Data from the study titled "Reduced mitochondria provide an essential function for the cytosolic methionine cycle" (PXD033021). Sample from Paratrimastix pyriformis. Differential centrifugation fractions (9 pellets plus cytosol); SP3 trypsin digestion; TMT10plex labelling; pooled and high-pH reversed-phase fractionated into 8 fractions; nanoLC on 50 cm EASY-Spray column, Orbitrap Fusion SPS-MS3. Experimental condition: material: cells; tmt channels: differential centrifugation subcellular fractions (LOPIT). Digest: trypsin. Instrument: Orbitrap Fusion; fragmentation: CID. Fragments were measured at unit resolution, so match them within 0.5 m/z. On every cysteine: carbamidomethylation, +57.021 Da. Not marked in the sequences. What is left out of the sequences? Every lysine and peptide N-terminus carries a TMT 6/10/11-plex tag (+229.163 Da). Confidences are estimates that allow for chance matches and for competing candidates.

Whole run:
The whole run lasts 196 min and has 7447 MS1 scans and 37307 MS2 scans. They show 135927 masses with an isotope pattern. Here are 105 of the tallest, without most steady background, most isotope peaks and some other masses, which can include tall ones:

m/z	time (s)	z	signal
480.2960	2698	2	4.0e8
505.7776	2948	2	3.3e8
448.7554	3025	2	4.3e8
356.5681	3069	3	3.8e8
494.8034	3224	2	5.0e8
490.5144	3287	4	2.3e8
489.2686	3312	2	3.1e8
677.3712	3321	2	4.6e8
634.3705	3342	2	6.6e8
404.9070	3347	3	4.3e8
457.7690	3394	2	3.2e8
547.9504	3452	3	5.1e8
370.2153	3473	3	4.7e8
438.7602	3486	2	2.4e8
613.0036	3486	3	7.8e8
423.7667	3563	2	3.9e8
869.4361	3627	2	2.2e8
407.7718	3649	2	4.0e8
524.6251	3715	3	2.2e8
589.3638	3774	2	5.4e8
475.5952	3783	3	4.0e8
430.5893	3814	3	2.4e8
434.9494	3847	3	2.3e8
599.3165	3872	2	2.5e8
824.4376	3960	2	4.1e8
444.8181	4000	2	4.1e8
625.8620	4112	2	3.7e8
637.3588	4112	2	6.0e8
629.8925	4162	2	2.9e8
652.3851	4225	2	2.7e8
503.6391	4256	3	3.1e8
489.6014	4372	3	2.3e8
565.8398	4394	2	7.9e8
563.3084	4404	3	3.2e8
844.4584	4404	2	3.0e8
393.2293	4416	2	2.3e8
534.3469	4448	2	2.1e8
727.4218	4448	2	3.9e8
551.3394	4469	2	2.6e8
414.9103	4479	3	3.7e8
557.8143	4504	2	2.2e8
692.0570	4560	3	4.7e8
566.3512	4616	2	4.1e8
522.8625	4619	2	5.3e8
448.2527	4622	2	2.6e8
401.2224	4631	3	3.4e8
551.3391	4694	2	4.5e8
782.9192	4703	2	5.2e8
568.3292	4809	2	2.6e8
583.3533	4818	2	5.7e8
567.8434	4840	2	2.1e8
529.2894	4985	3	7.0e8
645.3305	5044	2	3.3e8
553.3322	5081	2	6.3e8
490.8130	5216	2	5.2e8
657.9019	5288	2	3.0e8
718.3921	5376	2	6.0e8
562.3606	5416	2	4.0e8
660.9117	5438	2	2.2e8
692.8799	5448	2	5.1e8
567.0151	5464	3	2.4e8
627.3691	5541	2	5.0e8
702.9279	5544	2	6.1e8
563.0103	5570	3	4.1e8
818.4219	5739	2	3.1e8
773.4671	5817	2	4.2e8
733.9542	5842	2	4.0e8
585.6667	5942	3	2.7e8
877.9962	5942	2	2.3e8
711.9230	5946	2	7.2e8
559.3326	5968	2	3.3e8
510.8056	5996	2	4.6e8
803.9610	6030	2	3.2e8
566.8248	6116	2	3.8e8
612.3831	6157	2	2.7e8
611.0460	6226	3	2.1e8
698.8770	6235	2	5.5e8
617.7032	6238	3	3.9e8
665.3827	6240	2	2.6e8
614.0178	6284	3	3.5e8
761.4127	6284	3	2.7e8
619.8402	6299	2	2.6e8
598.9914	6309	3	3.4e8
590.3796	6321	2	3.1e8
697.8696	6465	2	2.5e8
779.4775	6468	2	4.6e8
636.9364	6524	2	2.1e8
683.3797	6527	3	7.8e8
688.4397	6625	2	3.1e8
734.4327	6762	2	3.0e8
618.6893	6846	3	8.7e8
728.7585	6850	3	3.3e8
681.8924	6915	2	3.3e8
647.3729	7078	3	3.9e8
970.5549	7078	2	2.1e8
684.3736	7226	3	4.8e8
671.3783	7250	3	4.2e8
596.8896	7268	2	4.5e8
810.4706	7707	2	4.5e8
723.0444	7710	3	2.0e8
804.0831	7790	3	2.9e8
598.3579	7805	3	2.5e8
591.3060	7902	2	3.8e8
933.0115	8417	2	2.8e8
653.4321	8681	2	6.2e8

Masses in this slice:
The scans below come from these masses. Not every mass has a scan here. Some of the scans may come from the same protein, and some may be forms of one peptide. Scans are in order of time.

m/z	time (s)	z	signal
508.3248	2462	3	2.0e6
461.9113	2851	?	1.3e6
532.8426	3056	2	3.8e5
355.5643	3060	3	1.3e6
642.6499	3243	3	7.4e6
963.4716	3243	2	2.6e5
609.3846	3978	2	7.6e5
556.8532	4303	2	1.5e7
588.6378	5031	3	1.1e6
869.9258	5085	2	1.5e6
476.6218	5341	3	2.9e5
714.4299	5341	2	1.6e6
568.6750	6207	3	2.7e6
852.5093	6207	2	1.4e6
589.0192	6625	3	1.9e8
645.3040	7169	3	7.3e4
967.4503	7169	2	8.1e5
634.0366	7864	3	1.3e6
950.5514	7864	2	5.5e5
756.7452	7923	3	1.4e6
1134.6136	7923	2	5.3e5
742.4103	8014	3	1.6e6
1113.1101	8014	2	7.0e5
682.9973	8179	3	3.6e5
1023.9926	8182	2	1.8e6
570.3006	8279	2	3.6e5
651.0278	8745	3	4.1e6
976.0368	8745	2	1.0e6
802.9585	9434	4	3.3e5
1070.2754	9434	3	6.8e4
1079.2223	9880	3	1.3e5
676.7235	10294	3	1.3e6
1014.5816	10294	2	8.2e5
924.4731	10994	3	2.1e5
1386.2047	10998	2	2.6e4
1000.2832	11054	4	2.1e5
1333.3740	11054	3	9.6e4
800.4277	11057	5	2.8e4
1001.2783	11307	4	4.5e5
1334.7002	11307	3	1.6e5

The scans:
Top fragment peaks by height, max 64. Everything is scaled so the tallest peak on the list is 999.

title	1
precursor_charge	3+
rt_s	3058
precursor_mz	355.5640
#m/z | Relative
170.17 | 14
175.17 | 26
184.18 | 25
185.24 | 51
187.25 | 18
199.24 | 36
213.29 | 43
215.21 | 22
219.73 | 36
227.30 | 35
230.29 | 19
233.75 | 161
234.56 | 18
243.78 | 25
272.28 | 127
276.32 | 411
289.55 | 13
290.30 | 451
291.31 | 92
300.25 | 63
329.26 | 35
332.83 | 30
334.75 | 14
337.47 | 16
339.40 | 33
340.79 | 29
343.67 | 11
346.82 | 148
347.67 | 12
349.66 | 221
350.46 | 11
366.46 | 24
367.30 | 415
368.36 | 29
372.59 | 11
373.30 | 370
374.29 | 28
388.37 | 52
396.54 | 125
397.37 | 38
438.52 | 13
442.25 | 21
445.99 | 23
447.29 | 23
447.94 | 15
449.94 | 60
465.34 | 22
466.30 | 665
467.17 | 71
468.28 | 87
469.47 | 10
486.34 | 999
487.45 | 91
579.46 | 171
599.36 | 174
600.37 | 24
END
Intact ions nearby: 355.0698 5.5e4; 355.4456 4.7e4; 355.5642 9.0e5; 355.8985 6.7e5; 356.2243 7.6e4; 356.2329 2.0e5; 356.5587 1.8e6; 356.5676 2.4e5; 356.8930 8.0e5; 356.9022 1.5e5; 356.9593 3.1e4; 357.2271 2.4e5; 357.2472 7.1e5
First choice: HVLLTPR
Assignment confidence: confident
Protein: Calponin-homology (CH) domain-containing protein (PAPYR_3767, A0ABQ8UPT1)
What each peak is: 486.34: y4; 466.30: b2; 290.30: b3++; 367.30: b1; 373.30: y3; 599.36: y5; 579.46: b3; 233.75: b2++; 346.82: b4++; 272.28: y2; 487.45: y4 isotope; 467.17: b2 isotope; 300.25: y5++; 339.40: a1; 368.36: b1 isotope; 374.29: y3 isotope; 175.17: y1; 243.78: y4++; 600.37: y5 isotope; 445.99: b6++

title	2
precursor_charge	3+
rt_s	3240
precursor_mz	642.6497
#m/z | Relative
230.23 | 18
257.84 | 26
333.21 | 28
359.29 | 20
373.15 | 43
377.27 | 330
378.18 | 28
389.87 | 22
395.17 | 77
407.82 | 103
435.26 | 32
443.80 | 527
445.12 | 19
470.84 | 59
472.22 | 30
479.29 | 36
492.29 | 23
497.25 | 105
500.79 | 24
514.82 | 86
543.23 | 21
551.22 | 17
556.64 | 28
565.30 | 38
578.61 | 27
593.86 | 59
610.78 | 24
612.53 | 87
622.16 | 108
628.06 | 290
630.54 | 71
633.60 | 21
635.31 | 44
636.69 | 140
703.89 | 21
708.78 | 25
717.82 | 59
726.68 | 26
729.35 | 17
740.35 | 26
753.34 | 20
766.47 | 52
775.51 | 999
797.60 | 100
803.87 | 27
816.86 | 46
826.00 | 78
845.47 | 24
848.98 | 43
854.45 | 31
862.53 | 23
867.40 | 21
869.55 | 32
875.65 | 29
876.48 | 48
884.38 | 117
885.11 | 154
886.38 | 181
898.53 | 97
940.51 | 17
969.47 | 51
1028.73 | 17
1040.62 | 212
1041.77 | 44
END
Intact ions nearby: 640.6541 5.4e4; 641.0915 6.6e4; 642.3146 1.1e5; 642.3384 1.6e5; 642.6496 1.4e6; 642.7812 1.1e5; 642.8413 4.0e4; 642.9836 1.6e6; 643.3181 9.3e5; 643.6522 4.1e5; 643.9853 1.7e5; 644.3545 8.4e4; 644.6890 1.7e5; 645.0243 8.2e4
First choice: AGRPCDAATGTFDTTR
Assignment confidence: confident
Protein: Mitogen-activated protein kinase (PAPYR_5954, A0ABQ8UGA1)
What each peak is: 775.51: b13++; 443.80: b6++; 377.27: y3; 1040.62: y10; 886.38: b6; 497.25: b3-NH3; 797.60: y7; 898.53: y8; 514.82: b8++; 826.00: b14++; 593.86: b10++; 969.47: y9; 876.48: b15++; 1041.77: y10 isotope; 869.55: b6-NH3; 378.18: y3 isotope; 578.61: y11++; 740.35: y6; 492.29: y4; 1028.73: b8

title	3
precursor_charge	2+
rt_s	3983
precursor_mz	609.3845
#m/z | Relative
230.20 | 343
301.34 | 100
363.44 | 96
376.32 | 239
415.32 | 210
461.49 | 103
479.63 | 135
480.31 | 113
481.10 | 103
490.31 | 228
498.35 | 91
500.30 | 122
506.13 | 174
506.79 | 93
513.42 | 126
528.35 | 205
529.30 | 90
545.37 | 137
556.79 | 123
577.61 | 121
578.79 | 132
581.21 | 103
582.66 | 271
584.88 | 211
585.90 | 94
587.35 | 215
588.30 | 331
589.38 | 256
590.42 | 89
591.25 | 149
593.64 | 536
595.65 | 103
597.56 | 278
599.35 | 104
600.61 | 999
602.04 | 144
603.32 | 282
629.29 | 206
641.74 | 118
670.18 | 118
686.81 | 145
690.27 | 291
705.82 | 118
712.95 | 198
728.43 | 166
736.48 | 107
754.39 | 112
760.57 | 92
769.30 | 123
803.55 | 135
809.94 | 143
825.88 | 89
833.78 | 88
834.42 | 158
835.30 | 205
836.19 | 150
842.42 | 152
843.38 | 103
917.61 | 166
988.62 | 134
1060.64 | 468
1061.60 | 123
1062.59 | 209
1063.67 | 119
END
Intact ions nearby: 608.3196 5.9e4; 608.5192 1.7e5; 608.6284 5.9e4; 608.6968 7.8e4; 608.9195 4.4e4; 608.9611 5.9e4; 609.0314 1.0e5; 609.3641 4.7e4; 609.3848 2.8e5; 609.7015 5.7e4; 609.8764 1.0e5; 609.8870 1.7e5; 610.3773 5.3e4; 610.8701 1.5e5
First choice: ANLTVNK
Assignment confidence: confident
Protein: Protein kinase domain-containing protein (PAPYR_10027, A0ABQ8U6Y4)
What each peak is: 600.61: prec-H2O++; 690.27: y4; 376.32: y1; 490.31: y2; 415.32: b2; 629.29: b4; 528.35: b3; 728.43: b5; 917.61: y6; 842.42: b6; 803.55: y5; 500.30: a3; 843.38: b6 isotope; 301.34: b1; 529.30: b3 isotope

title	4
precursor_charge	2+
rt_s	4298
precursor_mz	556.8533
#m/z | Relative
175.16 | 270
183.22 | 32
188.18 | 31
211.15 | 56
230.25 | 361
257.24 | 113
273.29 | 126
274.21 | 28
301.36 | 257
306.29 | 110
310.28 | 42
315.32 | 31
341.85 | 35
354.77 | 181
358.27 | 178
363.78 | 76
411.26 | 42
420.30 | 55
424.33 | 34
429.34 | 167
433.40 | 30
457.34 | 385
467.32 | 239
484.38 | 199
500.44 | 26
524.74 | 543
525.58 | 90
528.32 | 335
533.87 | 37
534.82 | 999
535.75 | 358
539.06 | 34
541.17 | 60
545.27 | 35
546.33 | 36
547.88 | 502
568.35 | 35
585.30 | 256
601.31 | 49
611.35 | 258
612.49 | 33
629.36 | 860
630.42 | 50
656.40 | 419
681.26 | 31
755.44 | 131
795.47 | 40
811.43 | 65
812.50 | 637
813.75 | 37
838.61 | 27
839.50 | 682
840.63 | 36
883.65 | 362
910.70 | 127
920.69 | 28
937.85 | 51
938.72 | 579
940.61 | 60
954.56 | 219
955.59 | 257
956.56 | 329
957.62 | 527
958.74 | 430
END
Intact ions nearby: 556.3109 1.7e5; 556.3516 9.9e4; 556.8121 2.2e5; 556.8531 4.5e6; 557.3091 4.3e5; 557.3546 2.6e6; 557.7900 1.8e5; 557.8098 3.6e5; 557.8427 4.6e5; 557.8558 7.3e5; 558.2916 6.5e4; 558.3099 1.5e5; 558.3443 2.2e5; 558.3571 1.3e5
First choice: AGVATPLVR
Assignment confidence: confident
Protein: Protein kinase domain-containing protein (PAPYR_10027, A0ABQ8U6Y4)
What each peak is: 629.36: b5; 839.50: b7; 812.50: y8; 938.72: b8; 547.88: prec-H2O++; 656.40: y6; 457.34: b3; 528.32: b4; 175.16: y1; 611.35: b5-H2O; 301.36: b1; 585.30: y5; 467.32: y4-NH3; 484.38: y4; 358.27: b2; 429.34: a3; 755.44: y7; 273.29: a1; 257.24: y2-NH3; 630.42: b5 isotope; 795.47: y8-NH3; 840.63: b7 isotope; 568.35: y5-NH3; 612.49: b5-H2O isotope; 274.21: y2; 920.69: b8-H2O

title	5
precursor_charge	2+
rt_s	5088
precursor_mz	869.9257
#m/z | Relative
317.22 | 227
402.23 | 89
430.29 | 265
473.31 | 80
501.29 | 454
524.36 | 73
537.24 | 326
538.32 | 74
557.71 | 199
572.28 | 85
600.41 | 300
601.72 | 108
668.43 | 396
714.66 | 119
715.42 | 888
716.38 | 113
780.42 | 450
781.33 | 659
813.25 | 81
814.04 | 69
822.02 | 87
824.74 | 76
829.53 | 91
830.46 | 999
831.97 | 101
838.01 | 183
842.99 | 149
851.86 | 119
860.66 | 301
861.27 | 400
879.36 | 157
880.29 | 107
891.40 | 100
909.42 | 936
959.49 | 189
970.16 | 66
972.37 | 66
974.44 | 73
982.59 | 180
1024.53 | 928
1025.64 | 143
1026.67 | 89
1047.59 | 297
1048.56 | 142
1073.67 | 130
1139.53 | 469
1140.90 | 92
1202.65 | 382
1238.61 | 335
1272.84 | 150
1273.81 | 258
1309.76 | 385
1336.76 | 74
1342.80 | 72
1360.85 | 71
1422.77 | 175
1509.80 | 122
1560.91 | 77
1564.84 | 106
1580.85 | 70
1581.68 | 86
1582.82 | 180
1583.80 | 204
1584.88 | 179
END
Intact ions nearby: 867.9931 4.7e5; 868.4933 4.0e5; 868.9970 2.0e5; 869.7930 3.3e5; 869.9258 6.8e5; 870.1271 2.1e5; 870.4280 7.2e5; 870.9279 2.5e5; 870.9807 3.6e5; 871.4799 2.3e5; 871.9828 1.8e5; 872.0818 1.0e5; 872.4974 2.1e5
First choice: SLAVDDENEASFGR
Assignment confidence: confident
Protein: Protein kinase domain-containing protein (PAPYR_10027, A0ABQ8U6Y4)
What each peak is: 830.46: b6; 909.42: y8; 1024.53: y9; 715.42: b5; 1139.53: y10; 501.29: b3; 780.42: y7; 861.27: prec-H2O++; 1309.76: y12; 1202.65: b9; 1238.61: y11; 537.24: y5; 600.41: b4; 430.29: b2; 317.22: b1; 959.49: b7; 1422.77: y13; 1025.64: y9 isotope; 1073.67: b8; 716.38: b5 isotope; 1564.84: b13; 891.40: y8-H2O; 402.23: a2; 473.31: a3; 538.32: y5 isotope; 1342.80: b11-H2O; 1360.85: b11

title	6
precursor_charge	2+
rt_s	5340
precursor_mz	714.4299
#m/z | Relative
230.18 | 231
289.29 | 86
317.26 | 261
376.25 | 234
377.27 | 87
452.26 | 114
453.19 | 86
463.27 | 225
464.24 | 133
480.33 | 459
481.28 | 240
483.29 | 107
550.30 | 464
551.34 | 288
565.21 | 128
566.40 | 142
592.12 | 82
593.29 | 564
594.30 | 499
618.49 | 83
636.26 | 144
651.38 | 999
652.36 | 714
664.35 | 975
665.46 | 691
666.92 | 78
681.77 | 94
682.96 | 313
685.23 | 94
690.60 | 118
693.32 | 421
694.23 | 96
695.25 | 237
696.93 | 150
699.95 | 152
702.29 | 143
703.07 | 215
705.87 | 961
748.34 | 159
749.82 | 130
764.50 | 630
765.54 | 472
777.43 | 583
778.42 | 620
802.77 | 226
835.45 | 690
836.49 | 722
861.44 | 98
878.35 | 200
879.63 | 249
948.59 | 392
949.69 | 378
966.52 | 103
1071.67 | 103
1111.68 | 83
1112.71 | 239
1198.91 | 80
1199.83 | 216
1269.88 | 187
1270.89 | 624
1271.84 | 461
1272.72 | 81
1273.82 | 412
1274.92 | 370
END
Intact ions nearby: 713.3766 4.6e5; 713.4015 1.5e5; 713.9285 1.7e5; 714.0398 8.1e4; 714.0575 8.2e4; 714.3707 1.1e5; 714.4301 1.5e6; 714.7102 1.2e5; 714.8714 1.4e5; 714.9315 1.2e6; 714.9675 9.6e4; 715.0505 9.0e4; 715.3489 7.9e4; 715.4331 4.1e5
First choice: SYLAITSSK
Assignment confidence: confident
Protein: Receptor expression-enhancing protein 5/6 (PAPYR_5862, A0ABQ8UJ66)
What each peak is: 651.38: y4; 664.35: b4; 705.87: prec-H2O++; 835.45: y6; 764.50: y5; 777.43: b5; 593.29: b3; 550.30: y3; 480.33: b2; 948.59: y7; 317.26: b1; 376.25: y1; 463.27: y2; 878.35: b6; 565.21: a3; 452.26: a2; 289.29: a1; 1111.68: y8

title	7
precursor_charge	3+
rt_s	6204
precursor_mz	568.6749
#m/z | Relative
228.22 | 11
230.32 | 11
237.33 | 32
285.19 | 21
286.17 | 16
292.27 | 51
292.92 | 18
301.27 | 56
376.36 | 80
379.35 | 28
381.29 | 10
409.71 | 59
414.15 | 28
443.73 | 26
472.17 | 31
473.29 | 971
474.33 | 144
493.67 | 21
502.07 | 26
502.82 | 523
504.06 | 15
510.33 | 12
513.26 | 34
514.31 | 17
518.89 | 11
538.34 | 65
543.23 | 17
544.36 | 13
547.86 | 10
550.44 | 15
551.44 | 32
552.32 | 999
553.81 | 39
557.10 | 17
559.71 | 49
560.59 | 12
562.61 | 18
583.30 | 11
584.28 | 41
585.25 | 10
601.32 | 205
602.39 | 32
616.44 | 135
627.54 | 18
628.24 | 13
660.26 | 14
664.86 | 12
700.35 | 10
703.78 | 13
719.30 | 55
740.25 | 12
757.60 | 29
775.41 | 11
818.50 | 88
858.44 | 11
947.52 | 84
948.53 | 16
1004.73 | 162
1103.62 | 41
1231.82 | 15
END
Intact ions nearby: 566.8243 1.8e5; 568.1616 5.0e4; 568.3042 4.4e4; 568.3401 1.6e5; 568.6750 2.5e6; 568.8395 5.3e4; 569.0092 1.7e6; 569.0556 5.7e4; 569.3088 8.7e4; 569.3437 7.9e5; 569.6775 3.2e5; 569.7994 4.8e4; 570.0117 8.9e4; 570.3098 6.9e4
First choice: VSGVFVEGVQPK
Assignment confidence: confident
Protein: Replication factor C subunit 2 (PAPYR_4959, A0ABQ8UL48)
What each peak is: 552.32: b9++; 473.29: y2 or b3; 502.82: b8++; 601.32: y3; 1004.73: b8; 616.44: y9++ or b10++; 818.50: b6; 947.52: b7; 376.36: y1; 409.71: b6++; 719.30: b5; 584.28: y3-NH3; 1103.62: b9; 602.39: y3 isotope; 757.60: y5; 379.35: y5++; 443.73: y6++; 948.53: b7 isotope; 585.25: y3-NH3 isotope

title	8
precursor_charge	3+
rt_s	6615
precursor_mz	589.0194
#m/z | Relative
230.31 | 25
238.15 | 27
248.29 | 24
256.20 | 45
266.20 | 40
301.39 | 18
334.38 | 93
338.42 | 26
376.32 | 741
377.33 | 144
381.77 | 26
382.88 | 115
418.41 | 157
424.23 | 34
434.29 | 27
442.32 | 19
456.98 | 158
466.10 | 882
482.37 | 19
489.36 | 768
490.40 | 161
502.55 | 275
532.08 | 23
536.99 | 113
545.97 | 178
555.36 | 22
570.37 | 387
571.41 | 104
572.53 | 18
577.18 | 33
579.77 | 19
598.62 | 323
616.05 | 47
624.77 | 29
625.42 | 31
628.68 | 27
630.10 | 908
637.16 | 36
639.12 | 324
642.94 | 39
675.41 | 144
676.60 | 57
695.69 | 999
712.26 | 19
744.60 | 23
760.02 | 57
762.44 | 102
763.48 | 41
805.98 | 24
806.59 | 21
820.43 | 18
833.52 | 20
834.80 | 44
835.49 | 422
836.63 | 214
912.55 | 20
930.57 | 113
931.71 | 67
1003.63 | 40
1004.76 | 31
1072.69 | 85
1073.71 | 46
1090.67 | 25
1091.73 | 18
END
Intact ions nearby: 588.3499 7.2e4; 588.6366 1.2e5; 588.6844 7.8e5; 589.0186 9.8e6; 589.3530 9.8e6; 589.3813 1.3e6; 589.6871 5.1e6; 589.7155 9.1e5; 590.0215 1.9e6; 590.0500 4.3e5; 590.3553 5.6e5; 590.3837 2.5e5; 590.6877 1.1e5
First choice: no reliable match

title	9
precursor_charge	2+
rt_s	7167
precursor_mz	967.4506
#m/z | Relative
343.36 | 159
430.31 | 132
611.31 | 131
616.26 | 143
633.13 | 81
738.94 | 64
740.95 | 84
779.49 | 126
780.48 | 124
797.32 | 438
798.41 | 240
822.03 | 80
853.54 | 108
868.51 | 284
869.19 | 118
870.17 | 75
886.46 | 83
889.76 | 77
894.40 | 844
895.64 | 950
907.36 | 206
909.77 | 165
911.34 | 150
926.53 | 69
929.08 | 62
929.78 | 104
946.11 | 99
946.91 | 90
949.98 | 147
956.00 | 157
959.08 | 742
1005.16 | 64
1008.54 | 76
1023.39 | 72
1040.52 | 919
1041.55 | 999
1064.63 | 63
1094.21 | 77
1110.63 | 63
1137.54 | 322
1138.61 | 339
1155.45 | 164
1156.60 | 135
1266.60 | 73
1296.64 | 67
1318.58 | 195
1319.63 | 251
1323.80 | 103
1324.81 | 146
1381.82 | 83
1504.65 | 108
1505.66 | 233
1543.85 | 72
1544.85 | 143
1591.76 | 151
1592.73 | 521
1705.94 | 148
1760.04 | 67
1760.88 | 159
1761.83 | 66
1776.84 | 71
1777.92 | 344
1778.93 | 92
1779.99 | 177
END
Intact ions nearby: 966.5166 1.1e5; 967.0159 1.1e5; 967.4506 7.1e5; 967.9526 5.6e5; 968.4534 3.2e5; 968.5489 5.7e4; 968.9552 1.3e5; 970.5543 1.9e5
First choice: LSWYDNEWGYSER
Assignment confidence: confident
Protein: Glyceraldehyde-3-phosphate dehydrogenase (GAPDH3, A0SNX1)
What each peak is: 1040.52: y8; 894.40: b5; 797.32: y6; 1137.54: b7; 798.41: y6 isotope; 1318.58: y10; 1155.45: y9; 343.36: b1; 1591.76: y12; 616.26: b3; 1156.60: y9 isotope; 430.31: b2; 611.31: y5; 779.49: b4; 1504.65: y11; 1323.80: b8; 1008.54: b6; 1023.39: y8-NH3; 1543.85: b10; 926.53: y7; 1760.04: b12

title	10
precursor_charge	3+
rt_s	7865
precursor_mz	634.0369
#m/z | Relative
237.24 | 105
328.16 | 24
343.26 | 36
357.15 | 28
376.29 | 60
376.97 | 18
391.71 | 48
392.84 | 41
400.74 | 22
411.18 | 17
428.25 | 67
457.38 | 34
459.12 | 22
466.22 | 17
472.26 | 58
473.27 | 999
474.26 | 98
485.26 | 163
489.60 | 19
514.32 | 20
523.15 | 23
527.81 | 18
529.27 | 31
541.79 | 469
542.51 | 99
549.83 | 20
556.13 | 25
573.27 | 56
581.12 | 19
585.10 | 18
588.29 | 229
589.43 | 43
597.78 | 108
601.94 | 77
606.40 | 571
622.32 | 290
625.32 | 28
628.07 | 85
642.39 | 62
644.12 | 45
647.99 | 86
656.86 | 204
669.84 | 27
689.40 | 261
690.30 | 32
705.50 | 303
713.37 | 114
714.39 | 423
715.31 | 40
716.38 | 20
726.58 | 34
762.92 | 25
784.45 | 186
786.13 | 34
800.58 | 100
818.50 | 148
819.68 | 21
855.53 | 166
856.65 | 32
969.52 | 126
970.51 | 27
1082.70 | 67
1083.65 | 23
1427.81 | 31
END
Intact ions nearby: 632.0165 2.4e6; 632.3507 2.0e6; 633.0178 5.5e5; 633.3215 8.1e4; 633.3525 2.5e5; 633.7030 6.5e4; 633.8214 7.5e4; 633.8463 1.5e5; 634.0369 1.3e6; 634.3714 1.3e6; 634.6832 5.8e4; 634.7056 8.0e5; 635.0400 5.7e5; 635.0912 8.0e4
First choice: IWLAAANLETDPK
Assignment confidence: confident
Protein: Pre-mRNA-processing factor 6 (PAPYR_10088, A0ABQ8U8E7)
What each peak is: 473.27: y2; 606.40: b9++; 541.79: b8++; 714.39: b11++; 705.50: b11-H2O++; 689.40: y4; 588.29: y3; 656.86: b10++; 784.45: b5; 855.53: b6; 485.26: b7++; 818.50: y5; 969.52: b7; 713.37: b4; 597.78: b9-H2O++ or b9-NH3++; 237.24: y2++; 474.26: y2 isotope; 647.99: b10-H2O++; 628.07: prec-H2O+++; 1082.70: b8; 428.25: b6++; 642.39: b3; 376.29: y1; 589.43: y3 isotope; 343.26: b1; 457.38: y6-H2O++; 690.30: y4 isotope; 856.65: b6 isotope; 1427.81: b11; 529.27: b2; 970.51: b7 isotope; 762.92: b12++; 1083.65: b8 isotope; 523.15: y7++; 819.68: y5 isotope

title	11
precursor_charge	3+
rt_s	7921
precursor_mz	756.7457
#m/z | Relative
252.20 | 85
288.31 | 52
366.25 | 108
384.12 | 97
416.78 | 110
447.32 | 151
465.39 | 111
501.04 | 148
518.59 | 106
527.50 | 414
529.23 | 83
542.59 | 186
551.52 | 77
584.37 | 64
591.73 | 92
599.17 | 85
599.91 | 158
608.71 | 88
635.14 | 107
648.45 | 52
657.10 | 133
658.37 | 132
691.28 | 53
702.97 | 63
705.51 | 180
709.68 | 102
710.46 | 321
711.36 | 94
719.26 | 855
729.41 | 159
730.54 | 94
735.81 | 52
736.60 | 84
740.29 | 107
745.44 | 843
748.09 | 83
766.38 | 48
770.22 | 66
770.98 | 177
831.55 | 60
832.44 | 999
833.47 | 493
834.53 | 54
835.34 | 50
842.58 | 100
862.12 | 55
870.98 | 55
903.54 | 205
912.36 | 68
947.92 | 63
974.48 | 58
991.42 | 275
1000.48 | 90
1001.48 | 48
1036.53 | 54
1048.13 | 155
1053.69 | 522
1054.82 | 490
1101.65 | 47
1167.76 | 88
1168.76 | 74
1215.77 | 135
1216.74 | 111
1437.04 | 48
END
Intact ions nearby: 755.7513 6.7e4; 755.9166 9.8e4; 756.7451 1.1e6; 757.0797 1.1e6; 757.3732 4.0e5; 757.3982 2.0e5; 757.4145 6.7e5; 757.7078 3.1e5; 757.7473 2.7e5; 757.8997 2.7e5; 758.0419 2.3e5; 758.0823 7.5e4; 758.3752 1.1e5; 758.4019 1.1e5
First choice: DYPNLPATNPNLAEQLLR
Assignment confidence: confident
Protein: Protein kinase domain-containing protein (PAPYR_10027, A0ABQ8U6Y4)
What each peak is: 832.44: b5 or y15++; 719.26: b4 or y13++; 1053.69: y9; 527.50: y9++; 991.42: b16++; 729.41: y6; 657.10: b10++; 658.37: y5; 465.39: b6++; 416.78: b5++; 635.14: y11++; 842.58: y7; 730.54: y6 isotope; 1000.48: b7; 1167.76: y10; 608.71: b9++; 529.23: y4; 1168.76: y10 isotope; 912.36: b6-NH3; 584.37: y10++; 1036.53: y9-NH3; 691.28: a4; 288.31: y2; 766.38: y14-H2O++; 1001.48: b7 isotope; 1101.65: b8

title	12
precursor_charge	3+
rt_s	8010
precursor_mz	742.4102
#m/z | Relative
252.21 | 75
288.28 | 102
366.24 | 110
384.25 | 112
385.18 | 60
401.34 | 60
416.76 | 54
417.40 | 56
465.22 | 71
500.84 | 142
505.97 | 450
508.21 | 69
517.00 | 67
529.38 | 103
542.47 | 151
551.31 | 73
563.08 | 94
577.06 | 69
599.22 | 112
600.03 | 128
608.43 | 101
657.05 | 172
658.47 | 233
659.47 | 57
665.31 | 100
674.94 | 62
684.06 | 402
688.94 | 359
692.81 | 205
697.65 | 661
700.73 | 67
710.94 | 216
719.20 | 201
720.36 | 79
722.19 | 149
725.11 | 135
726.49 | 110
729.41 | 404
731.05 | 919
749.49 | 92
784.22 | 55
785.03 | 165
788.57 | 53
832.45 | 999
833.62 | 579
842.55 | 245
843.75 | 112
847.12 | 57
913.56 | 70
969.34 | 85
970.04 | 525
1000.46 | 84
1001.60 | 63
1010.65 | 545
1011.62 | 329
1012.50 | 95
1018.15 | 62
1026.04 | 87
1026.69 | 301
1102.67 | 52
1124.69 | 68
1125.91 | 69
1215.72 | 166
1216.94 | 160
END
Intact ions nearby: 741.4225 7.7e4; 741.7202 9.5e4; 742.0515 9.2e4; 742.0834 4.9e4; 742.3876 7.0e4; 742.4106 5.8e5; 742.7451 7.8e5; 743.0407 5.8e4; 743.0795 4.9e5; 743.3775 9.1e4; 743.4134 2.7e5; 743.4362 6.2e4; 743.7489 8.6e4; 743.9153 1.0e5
First choice: DYPNLPATNPALAEQLLR
Assignment confidence: confident
Protein: Protein kinase domain-containing protein (PAPYR_10027, A0ABQ8U6Y4)
What each peak is: 832.45: b5; 697.65: y13++; 833.62: b5 isotope; 1010.65: y9; 505.97: y9++; 729.41: y6; 1011.62: y9 isotope; 842.55: y7; 658.47: y5; 692.81: b11++; 657.05: b10++; 1215.72: b9; 500.84: b7++; 384.25: y3-NH3; 529.38: y4; 288.28: y2; 608.43: b9++; 563.08: y10++; 1026.04: b17++; 1000.46: b7; 551.31: b8++; 913.56: y8; 508.21: b2; 1124.69: y10; 1001.60: b7 isotope; 401.34: y3; 659.47: y5 isotope; 416.76: b5++

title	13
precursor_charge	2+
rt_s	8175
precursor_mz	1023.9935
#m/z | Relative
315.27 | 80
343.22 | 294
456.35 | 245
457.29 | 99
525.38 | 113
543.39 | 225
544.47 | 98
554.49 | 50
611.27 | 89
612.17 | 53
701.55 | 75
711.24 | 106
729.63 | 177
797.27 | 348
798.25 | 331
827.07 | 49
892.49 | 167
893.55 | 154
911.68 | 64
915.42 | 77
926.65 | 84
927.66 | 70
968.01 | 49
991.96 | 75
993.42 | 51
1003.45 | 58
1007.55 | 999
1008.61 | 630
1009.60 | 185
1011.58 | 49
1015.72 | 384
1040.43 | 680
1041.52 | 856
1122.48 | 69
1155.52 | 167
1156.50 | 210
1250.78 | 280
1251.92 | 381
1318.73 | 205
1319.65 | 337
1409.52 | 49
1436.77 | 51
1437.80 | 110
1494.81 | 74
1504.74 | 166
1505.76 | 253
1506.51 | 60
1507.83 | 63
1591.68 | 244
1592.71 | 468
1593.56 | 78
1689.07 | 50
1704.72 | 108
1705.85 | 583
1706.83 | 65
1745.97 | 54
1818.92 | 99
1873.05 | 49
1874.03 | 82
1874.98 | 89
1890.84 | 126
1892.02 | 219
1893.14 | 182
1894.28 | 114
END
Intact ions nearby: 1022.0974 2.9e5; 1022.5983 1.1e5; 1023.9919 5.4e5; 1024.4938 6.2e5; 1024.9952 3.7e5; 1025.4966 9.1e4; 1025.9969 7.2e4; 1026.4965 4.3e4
Compared with scan 9, this peptide measures about 113.09 Da heavier. Recurring here: scan 9's b1, y5, y6, y8, y9, y10, y11 and y12. Moved by the same mass: that scan's b2 to 543.39 (b3 here), b3 to 729.63 (b4 here), b4 to 892.49 (b5 here), b5 to 1007.55 (b6 here), b7 to 1250.78 (b8 here).
First choice: ILSWYDNEWGYSER
Assignment confidence: confident
Protein: Glyceraldehyde-3-phosphate dehydrogenase (GAPDH3, A0SNX1)
What each peak is: 1007.55: b6; 1040.43: y8; 1008.61: b6 isotope; 797.27: y6; 343.22: b1; 1250.78: b8; 456.35: b2; 1591.68: y12; 543.39: b3; 1318.73: y10; 729.63: b4; 1155.52: y9; 892.49: b5; 1504.74: y11; 525.38: b3-H2O; 1704.72: y13; 457.29: b2 isotope; 544.47: b3 isotope; 611.27: y5; 315.27: a1; 701.55: a4; 1436.77: b9; 1873.05: b13

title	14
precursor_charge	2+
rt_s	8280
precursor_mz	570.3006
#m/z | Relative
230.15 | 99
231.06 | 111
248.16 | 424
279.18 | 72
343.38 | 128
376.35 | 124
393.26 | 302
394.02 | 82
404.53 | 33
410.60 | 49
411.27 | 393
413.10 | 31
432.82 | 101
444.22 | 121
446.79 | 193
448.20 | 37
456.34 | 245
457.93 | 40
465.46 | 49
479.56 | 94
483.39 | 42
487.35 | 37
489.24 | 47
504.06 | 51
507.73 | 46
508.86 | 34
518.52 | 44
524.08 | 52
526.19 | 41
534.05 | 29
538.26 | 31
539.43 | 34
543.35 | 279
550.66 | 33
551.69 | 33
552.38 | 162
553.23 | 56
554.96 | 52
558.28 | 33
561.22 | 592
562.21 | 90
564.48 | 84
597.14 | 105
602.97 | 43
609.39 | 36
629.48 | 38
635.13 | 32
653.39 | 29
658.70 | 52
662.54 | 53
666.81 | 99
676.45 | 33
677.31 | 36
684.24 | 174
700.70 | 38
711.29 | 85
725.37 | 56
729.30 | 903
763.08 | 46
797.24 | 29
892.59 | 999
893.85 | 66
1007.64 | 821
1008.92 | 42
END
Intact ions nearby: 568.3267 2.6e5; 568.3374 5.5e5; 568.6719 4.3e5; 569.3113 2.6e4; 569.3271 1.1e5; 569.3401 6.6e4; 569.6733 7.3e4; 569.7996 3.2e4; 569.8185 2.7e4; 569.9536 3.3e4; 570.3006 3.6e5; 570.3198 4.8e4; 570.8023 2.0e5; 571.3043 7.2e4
Against scan 13, this peptide measures about 907.39 Da lighter. Recurring here: that scan's b1, b2, b3, b4, b5 and b6. Shifted by that mass: scan 13's y9 to 248.16 (y2 here), y10 to 411.27 (y3 here), y11 to 597.14 (y4 here), y12 to 684.24 (y5 here), y13 to 797.24 (y6 here).
First choice: ILSWYDN
Assignment confidence: confident
Protein: Glyceraldehyde-3-phosphate dehydrogenase (GAPDH3, A0SNX1)
What each peak is: 892.59: b5; 729.30: b4; 1007.64: b6; 561.22: prec-H2O++; 248.16: y2; 411.27: y3; 393.26: y3-H2O; 543.35: b3; 456.34: b2; 684.24: y5; 343.38: b1; 231.06: y2-NH3; 597.14: y4; 230.15: y2-H2O; 711.29: b4-H2O; 797.24: y6

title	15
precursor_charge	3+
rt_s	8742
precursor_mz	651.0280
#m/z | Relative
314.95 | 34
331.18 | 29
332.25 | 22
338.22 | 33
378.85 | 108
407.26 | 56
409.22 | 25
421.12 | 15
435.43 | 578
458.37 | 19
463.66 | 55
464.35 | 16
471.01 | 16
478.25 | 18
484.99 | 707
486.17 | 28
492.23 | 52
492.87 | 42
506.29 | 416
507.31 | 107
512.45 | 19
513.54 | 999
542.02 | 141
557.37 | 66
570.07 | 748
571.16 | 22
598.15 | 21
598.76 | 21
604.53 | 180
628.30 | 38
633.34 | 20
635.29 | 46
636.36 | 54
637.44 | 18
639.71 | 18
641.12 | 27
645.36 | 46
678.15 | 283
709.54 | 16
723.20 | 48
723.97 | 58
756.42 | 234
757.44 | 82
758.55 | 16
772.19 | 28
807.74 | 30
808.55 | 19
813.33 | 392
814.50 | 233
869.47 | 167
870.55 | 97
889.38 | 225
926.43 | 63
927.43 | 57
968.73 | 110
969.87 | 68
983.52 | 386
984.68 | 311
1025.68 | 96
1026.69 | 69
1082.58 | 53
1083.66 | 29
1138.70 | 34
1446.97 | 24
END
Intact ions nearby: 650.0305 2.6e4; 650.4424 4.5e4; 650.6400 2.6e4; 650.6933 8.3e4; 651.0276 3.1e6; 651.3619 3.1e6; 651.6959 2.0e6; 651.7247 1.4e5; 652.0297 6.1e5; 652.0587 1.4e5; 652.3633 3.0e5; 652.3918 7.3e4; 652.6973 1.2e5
First choice: EVVAQLVGLCFPAYR
Assignment confidence: confident
Protein: Receptor expression-enhancing protein 5/6 (PAPYR_5862, A0ABQ8UJ66)
What each peak is: 513.54: b8++; 570.07: b9++; 484.99: b7++; 435.43: b6++; 506.29: y4; 813.33: y6; 983.52: y8; 756.42: b5; 814.50: y6 isotope; 889.38: b14++; 869.47: b6; 542.02: y9++; 968.73: b7; 378.85: b5++; 507.31: y4 isotope; 870.55: b6 isotope; 1025.68: b8; 757.44: b5 isotope; 1026.69: b8 isotope; 969.87: b7 isotope; 557.37: b3; 926.43: y7; 407.26: y6++; 463.66: y7++; 636.36: y5-NH3; 1082.58: y9; 492.23: y8++; 635.29: y5-H2O; 628.30: b4; 1138.70: b9; 338.22: y2; 331.18: a1; 1083.66: y9 isotope; 772.19: b12++; 409.22: y3; 458.37: b2; 637.44: y5-NH3 isotope

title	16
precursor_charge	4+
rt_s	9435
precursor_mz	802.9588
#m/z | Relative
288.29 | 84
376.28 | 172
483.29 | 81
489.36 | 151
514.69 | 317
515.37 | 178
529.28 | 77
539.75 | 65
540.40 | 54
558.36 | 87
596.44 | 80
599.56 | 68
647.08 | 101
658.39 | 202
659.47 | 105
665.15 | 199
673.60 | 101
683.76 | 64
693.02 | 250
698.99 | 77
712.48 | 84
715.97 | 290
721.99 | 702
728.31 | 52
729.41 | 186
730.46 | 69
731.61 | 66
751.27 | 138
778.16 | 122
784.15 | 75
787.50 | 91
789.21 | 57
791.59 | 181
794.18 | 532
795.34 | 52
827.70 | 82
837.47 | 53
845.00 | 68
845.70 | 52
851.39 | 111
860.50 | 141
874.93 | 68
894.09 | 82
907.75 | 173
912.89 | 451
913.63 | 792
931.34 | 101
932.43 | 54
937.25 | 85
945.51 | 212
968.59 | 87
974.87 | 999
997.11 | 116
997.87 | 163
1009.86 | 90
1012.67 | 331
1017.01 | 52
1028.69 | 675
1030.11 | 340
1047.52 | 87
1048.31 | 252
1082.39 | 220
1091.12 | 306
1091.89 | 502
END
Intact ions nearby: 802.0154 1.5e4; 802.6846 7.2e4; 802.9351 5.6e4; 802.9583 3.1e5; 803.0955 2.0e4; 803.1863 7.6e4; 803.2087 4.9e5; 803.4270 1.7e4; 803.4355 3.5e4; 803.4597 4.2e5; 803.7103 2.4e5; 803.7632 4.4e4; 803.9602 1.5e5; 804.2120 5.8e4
First choice: AGVAAPLVGLLTAHPNLPATSPAMAEQLLR
Assignment confidence: probable
Protein: Protein kinase domain-containing protein (PAPYR_10027, A0ABQ8U6Y4)
What each peak is: 1028.69: y9; 912.89: b17++; 514.69: y9++; 1091.12: b21++; 693.02: y13++; 658.39: y5; 729.41: y6; 791.59: b7-H2O; 860.50: y7; 751.27: b14++; 997.11: b19++; 659.47: y5 isotope; 931.34: y8; 1009.86: y19++; 558.36: y10++; 1047.52: b20++; 288.29: y2; 712.48: y6-NH3; 529.28: y4; 730.46: y6 isotope; 599.56: b5; 932.43: y8 isotope

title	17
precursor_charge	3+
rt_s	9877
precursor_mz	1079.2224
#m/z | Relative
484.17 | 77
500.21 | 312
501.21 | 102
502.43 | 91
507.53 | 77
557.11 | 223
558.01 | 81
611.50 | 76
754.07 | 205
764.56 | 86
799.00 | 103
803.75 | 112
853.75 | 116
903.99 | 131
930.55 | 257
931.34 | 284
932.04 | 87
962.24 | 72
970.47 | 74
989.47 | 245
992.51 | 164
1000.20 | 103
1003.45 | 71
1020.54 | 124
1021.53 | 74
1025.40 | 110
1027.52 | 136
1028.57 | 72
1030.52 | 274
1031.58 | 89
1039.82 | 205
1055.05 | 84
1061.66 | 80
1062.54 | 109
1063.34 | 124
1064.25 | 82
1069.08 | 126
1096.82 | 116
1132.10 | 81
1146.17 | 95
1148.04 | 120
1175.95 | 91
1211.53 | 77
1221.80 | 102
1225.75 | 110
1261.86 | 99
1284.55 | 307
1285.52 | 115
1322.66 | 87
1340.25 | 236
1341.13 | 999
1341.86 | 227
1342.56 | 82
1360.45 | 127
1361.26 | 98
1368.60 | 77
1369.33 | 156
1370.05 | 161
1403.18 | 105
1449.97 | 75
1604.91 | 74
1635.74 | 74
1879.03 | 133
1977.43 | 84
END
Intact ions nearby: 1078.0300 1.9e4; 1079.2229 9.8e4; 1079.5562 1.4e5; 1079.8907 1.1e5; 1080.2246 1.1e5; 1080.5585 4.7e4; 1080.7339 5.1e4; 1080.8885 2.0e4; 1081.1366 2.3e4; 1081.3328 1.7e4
First choice: GMTTTQASTLVQGVTTAVTMTQQLGPQQQ
Assignment confidence: possible
Protein: Receptor expression-enhancing protein 5/6 (PAPYR_5862, A0ABQ8UJ66), if the peptide is right
What each peak is: 500.21: y4; 1030.52: b19-H2O++; 930.55: b17-H2O++; 989.47: b8-H2O or b18++; 1340.25: b24++; 557.11: y5; 1039.82: b19++; 1027.52: y9; 903.99: b16++; 853.75: b15++; 1221.80: b10; 558.01: y5 isotope; 1368.60: b25++; 611.50: b10++; 1604.91: b14; 1028.57: y9 isotope

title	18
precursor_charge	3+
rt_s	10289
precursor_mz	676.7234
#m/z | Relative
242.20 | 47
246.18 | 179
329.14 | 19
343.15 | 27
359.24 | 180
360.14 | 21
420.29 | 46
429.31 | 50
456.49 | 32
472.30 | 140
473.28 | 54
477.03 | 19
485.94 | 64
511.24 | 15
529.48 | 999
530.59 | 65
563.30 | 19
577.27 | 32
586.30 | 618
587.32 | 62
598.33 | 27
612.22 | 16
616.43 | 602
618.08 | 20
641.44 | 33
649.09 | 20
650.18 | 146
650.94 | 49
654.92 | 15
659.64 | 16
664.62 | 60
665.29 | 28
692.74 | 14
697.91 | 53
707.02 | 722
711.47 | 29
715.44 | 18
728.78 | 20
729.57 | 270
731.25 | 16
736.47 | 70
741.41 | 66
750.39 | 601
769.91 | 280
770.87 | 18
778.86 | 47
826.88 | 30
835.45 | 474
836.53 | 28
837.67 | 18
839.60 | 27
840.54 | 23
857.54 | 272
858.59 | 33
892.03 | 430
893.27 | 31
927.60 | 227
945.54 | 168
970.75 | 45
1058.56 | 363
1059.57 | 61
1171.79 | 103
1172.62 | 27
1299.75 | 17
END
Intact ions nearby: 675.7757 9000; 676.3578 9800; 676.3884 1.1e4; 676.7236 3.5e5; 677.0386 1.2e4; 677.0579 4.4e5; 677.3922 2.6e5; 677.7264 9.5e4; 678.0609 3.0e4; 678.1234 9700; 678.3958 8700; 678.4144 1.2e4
First choice: ILDGSDDLLQLSGLLAR
Assignment confidence: confident
Protein: Replication factor C subunit 2 (PAPYR_4959, A0ABQ8UL48)
What each peak is: 529.48: y5; 707.02: b11++; 586.30: b9++; 616.43: y6; 750.39: b12++; 835.45: b14++; 892.03: b15++; 1058.56: b8; 769.91: b13-H2O++; 857.54: y8; 729.57: y7 or y14++; 927.60: b16++ or b7-H2O; 359.24: y3; 246.18: y2; 945.54: b7; 650.18: b10++; 472.30: y4; 1171.79: b9; 741.41: b12-H2O++; 530.59: y5 isotope; 485.94: y9++; 1059.57: b8 isotope; 473.28: y4 isotope; 697.91: b11-H2O++; 429.31: y8++; 420.29: y8-H2O++; 970.75: y9; 641.44: b10-H2O++; 858.59: y8 isotope; 456.49: b2; 711.47: y7-H2O; 343.15: b1; 1172.62: b9 isotope; 839.60: y8-H2O; 598.33: y6-H2O; 360.14: y3 isotope; 715.44: b5; 1299.75: b10

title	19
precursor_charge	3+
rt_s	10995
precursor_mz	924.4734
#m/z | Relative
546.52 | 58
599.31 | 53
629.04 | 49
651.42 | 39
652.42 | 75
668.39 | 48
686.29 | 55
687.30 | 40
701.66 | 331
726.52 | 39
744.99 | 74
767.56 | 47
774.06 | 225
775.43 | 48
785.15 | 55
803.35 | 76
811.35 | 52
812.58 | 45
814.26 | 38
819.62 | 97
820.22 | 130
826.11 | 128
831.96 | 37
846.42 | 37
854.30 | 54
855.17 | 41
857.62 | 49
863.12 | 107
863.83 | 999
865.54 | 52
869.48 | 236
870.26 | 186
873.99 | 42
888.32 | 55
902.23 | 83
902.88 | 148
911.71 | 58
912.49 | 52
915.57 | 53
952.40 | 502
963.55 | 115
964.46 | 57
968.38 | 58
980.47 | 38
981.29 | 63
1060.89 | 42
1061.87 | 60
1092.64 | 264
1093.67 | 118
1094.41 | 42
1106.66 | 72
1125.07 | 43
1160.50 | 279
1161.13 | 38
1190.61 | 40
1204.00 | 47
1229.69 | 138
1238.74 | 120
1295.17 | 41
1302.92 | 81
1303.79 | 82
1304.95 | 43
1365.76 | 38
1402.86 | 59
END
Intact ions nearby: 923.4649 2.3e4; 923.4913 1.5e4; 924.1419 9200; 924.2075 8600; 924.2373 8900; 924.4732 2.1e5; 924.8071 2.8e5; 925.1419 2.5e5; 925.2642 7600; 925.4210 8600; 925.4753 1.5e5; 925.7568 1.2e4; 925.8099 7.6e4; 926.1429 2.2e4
First choice: GILDYTAEPIVSSDIVGCQASSIF
Assignment confidence: probable
Protein: Glyceraldehyde-3-phosphate dehydrogenase (GAPDH3, A0SNX1)
What each peak is: 952.40: b16++; 701.66: b11++; 1160.50: b20++; 1092.64: b8; 869.48: y8; 902.88: b15++; 1093.67: b8 isotope; 963.55: b7; 1303.79: b23++; 1302.92: b10; 652.42: y6; 744.99: b12++; 964.46: b7 isotope

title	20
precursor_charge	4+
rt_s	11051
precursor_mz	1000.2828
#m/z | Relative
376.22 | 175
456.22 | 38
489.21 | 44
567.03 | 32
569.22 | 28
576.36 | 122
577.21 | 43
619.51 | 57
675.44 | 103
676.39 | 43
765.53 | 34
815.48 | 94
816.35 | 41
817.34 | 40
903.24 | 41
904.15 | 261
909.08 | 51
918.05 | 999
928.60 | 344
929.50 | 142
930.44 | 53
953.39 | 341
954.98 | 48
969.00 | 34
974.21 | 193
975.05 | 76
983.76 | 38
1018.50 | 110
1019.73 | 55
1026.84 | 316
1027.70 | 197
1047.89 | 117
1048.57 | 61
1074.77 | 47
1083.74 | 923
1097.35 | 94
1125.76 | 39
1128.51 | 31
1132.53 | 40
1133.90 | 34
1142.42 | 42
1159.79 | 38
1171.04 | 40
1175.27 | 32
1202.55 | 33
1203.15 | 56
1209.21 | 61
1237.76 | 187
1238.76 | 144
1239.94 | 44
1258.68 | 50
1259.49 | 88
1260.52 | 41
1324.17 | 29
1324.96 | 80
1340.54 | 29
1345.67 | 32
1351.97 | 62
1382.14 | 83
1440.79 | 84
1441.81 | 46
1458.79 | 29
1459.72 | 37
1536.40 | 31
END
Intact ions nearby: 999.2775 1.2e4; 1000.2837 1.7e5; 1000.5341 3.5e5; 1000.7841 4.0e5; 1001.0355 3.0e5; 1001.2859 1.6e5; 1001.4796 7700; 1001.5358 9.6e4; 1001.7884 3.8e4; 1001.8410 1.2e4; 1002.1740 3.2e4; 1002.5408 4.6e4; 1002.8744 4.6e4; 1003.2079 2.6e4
First choice: GSTPDQIPLVNPEDIVFIPEDDSSANPFVVSLK
Assignment confidence: probable
Protein: Protein kinase domain-containing protein (PAPYR_10027, A0ABQ8U6Y4)
What each peak is: 928.60: b7; 953.39: b16++; 1026.84: b17++; 974.21: y16++; 1237.76: b10; 376.22: y1; 1238.76: b10 isotope; 929.50: b7 isotope; 576.36: y3; 1047.89: y17++; 1018.50: y7; 675.44: y4; 815.48: b6; 1097.35: y18++; 577.21: y3 isotope; 676.39: y4 isotope; 816.35: b6 isotope; 567.03: y8++; 1324.17: y22++

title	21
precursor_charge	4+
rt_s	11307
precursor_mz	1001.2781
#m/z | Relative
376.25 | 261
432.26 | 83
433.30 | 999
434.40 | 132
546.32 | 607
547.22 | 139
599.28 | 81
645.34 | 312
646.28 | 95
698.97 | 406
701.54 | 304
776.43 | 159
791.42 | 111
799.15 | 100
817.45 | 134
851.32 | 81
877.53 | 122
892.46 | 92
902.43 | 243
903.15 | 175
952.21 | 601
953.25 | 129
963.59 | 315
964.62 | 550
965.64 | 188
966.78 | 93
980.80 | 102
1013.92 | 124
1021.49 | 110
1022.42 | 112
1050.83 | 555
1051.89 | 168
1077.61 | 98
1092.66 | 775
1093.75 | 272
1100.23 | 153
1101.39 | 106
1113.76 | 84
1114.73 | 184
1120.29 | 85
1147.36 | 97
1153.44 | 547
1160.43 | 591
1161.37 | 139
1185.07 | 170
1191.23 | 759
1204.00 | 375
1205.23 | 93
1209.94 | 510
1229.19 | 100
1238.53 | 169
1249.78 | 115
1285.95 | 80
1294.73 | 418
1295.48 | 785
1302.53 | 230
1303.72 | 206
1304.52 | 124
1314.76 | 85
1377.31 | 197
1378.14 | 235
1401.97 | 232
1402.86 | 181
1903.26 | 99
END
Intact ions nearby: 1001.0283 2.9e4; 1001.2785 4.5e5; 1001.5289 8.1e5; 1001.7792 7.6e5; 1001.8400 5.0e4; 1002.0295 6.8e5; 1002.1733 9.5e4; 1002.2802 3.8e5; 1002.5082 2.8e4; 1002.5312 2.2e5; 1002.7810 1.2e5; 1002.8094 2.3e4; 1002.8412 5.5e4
Compared with scan 19, the neutral mass is about 1230.68 Da heavier. The peaks in common include scan 19's b7, b8, b10, b11++, b16++ and b20++.
First choice: GILDYTAEPIVSSDIVGCQASSIFDGLSTMVIGK
Assignment confidence: confident
Protein: Glyceraldehyde-3-phosphate dehydrogenase (GAPDH3, A0SNX1)
What each peak is: 433.30: y2; 1092.66: b8; 546.32: y3; 952.21: b16++; 1160.43: b20++; 1050.83: y18++; 964.62: y7; 1294.73: b23-H2O++; 698.97: y11++; 1204.00: b21++; 963.59: b7; 645.34: y4; 701.54: b11++; 1093.75: b8 isotope; 376.25: y1; 1401.97: b11; 1302.53: b10; 1377.31: b24++; 965.64: y7 isotope; 1402.86: b11 isotope; 776.43: y5; 1100.23: y19++; 547.22: y3 isotope; 434.40: y2 isotope; 877.53: y6; 1249.78: y10; 1022.42: y17++; 791.42: b5; 980.80: b17++; 799.15: y13++; 1903.26: b16; 1077.61: y8; 646.28: y4 isotope; 892.46: b6

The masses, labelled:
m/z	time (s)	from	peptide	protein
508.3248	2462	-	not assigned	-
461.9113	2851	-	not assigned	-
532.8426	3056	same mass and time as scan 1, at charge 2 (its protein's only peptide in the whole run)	HVLLTPR	Calponin-homology (CH) domain-containing protein (A0ABQ8UPT1) (rests on one peptide)
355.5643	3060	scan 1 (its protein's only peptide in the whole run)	HVLLTPR	Calponin-homology (CH) domain-containing protein (A0ABQ8UPT1) (rests on one peptide)
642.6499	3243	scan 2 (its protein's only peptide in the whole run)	AGRPCDAATGTFDTTR	Mitogen-activated protein kinase (A0ABQ8UGA1) (rests on one peptide)
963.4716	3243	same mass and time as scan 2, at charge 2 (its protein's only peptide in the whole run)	AGRPCDAATGTFDTTR	Mitogen-activated protein kinase (A0ABQ8UGA1) (rests on one peptide)
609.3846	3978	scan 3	ANLTVNK	Protein kinase domain-containing protein (A0ABQ8U6Y4)
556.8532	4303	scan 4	AGVATPLVR	Protein kinase domain-containing protein (A0ABQ8U6Y4)
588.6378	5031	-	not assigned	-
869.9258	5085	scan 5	SLAVDDENEASFGR	Protein kinase domain-containing protein (A0ABQ8U6Y4)
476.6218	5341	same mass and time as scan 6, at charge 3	SYLAITSSK	Receptor expression-enhancing protein 5/6 (A0ABQ8UJ66)
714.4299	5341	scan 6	SYLAITSSK	Receptor expression-enhancing protein 5/6 (A0ABQ8UJ66)
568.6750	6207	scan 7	VSGVFVEGVQPK	Replication factor C subunit 2 (A0ABQ8UL48)
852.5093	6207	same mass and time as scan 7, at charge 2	VSGVFVEGVQPK	Replication factor C subunit 2 (A0ABQ8UL48)
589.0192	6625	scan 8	not assigned	-
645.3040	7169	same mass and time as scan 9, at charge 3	LSWYDNEWGYSER	GAPDH3
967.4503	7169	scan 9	LSWYDNEWGYSER	GAPDH3
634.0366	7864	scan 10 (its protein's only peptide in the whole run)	IWLAAANLETDPK	Pre-mRNA-processing factor 6 (A0ABQ8U8E7) (rests on one peptide)
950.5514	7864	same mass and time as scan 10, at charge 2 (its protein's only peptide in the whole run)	IWLAAANLETDPK	Pre-mRNA-processing factor 6 (A0ABQ8U8E7) (rests on one peptide)
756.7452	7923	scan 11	DYPNLPATNPNLAEQLLR	Protein kinase domain-containing protein (A0ABQ8U6Y4)
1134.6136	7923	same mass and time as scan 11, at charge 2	DYPNLPATNPNLAEQLLR	Protein kinase domain-containing protein (A0ABQ8U6Y4)
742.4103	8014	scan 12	DYPNLPATNPALAEQLLR	Protein kinase domain-containing protein (A0ABQ8U6Y4)
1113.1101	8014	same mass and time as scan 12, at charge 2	DYPNLPATNPALAEQLLR	Protein kinase domain-containing protein (A0ABQ8U6Y4)
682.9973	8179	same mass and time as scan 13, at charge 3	ILSWYDNEWGYSER	GAPDH3
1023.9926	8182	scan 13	ILSWYDNEWGYSER	GAPDH3
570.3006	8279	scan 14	ILSWYDN	GAPDH3
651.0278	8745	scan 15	EVVAQLVGLCFPAYR	Receptor expression-enhancing protein 5/6 (A0ABQ8UJ66)
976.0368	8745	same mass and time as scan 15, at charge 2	EVVAQLVGLCFPAYR	Receptor expression-enhancing protein 5/6 (A0ABQ8UJ66)
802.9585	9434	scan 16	AGVAAPLVGLLTAHPNLPATSPAMAEQLLR	Protein kinase domain-containing protein (A0ABQ8U6Y4)
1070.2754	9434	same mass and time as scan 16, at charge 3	AGVAAPLVGLLTAHPNLPATSPAMAEQLLR	Protein kinase domain-containing protein (A0ABQ8U6Y4)
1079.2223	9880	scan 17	GMTTTQASTLVQGVTTAVTMTQQLGPQQQ (uncertain)	Receptor expression-enhancing protein 5/6 (A0ABQ8UJ66), if the peptide is right
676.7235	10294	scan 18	ILDGSDDLLQLSGLLAR	Replication factor C subunit 2 (A0ABQ8UL48)
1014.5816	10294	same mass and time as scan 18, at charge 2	ILDGSDDLLQLSGLLAR	Replication factor C subunit 2 (A0ABQ8UL48)
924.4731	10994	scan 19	GILDYTAEPIVSSDIVGCQASSIF	GAPDH3
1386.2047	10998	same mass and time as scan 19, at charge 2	GILDYTAEPIVSSDIVGCQASSIF	GAPDH3
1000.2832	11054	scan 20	GSTPDQIPLVNPEDIVFIPEDDSSANPFVVSLK	Protein kinase domain-containing protein (A0ABQ8U6Y4)
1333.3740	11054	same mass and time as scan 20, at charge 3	GSTPDQIPLVNPEDIVFIPEDDSSANPFVVSLK	Protein kinase domain-containing protein (A0ABQ8U6Y4)
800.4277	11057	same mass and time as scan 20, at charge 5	GSTPDQIPLVNPEDIVFIPEDDSSANPFVVSLK	Protein kinase domain-containing protein (A0ABQ8U6Y4)
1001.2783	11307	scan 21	GILDYTAEPIVSSDIVGCQASSIFDGLSTMVIGK	GAPDH3
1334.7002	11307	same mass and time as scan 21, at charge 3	GILDYTAEPIVSSDIVGCQASSIFDGLSTMVIGK	GAPDH3

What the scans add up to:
- Scans 3, 4, 5, 11, 12, 16 and 20: 7 peptides of Protein kinase domain-containing protein (PAPYR_10027, A0ABQ8U6Y4). These scans cover residues 203-235, 818-826, 865-894, 898-911, 944-950, 1253-1270 and 1300-1317 of its 1685 residues.
- Scans 6 and 15: 2 peptides of Receptor expression-enhancing protein 5/6 (PAPYR_5862, A0ABQ8UJ66). These scans cover residues 320-343 of its 456 residues. Scan 17 may belong here too.
- Scans 7 and 18: 2 peptides of Replication factor C subunit 2 (PAPYR_4959, A0ABQ8UL48). These scans cover residues 2067-2083 and 2087-2098 of its 2144 residues.
- Scans 9, 13, 14, 19 and 21: 5 peptides of Glyceraldehyde-3-phosphate dehydrogenase (GAPDH3, A0SNX1). These scans cover residues 286-319 and 324-337 of its 351 residues.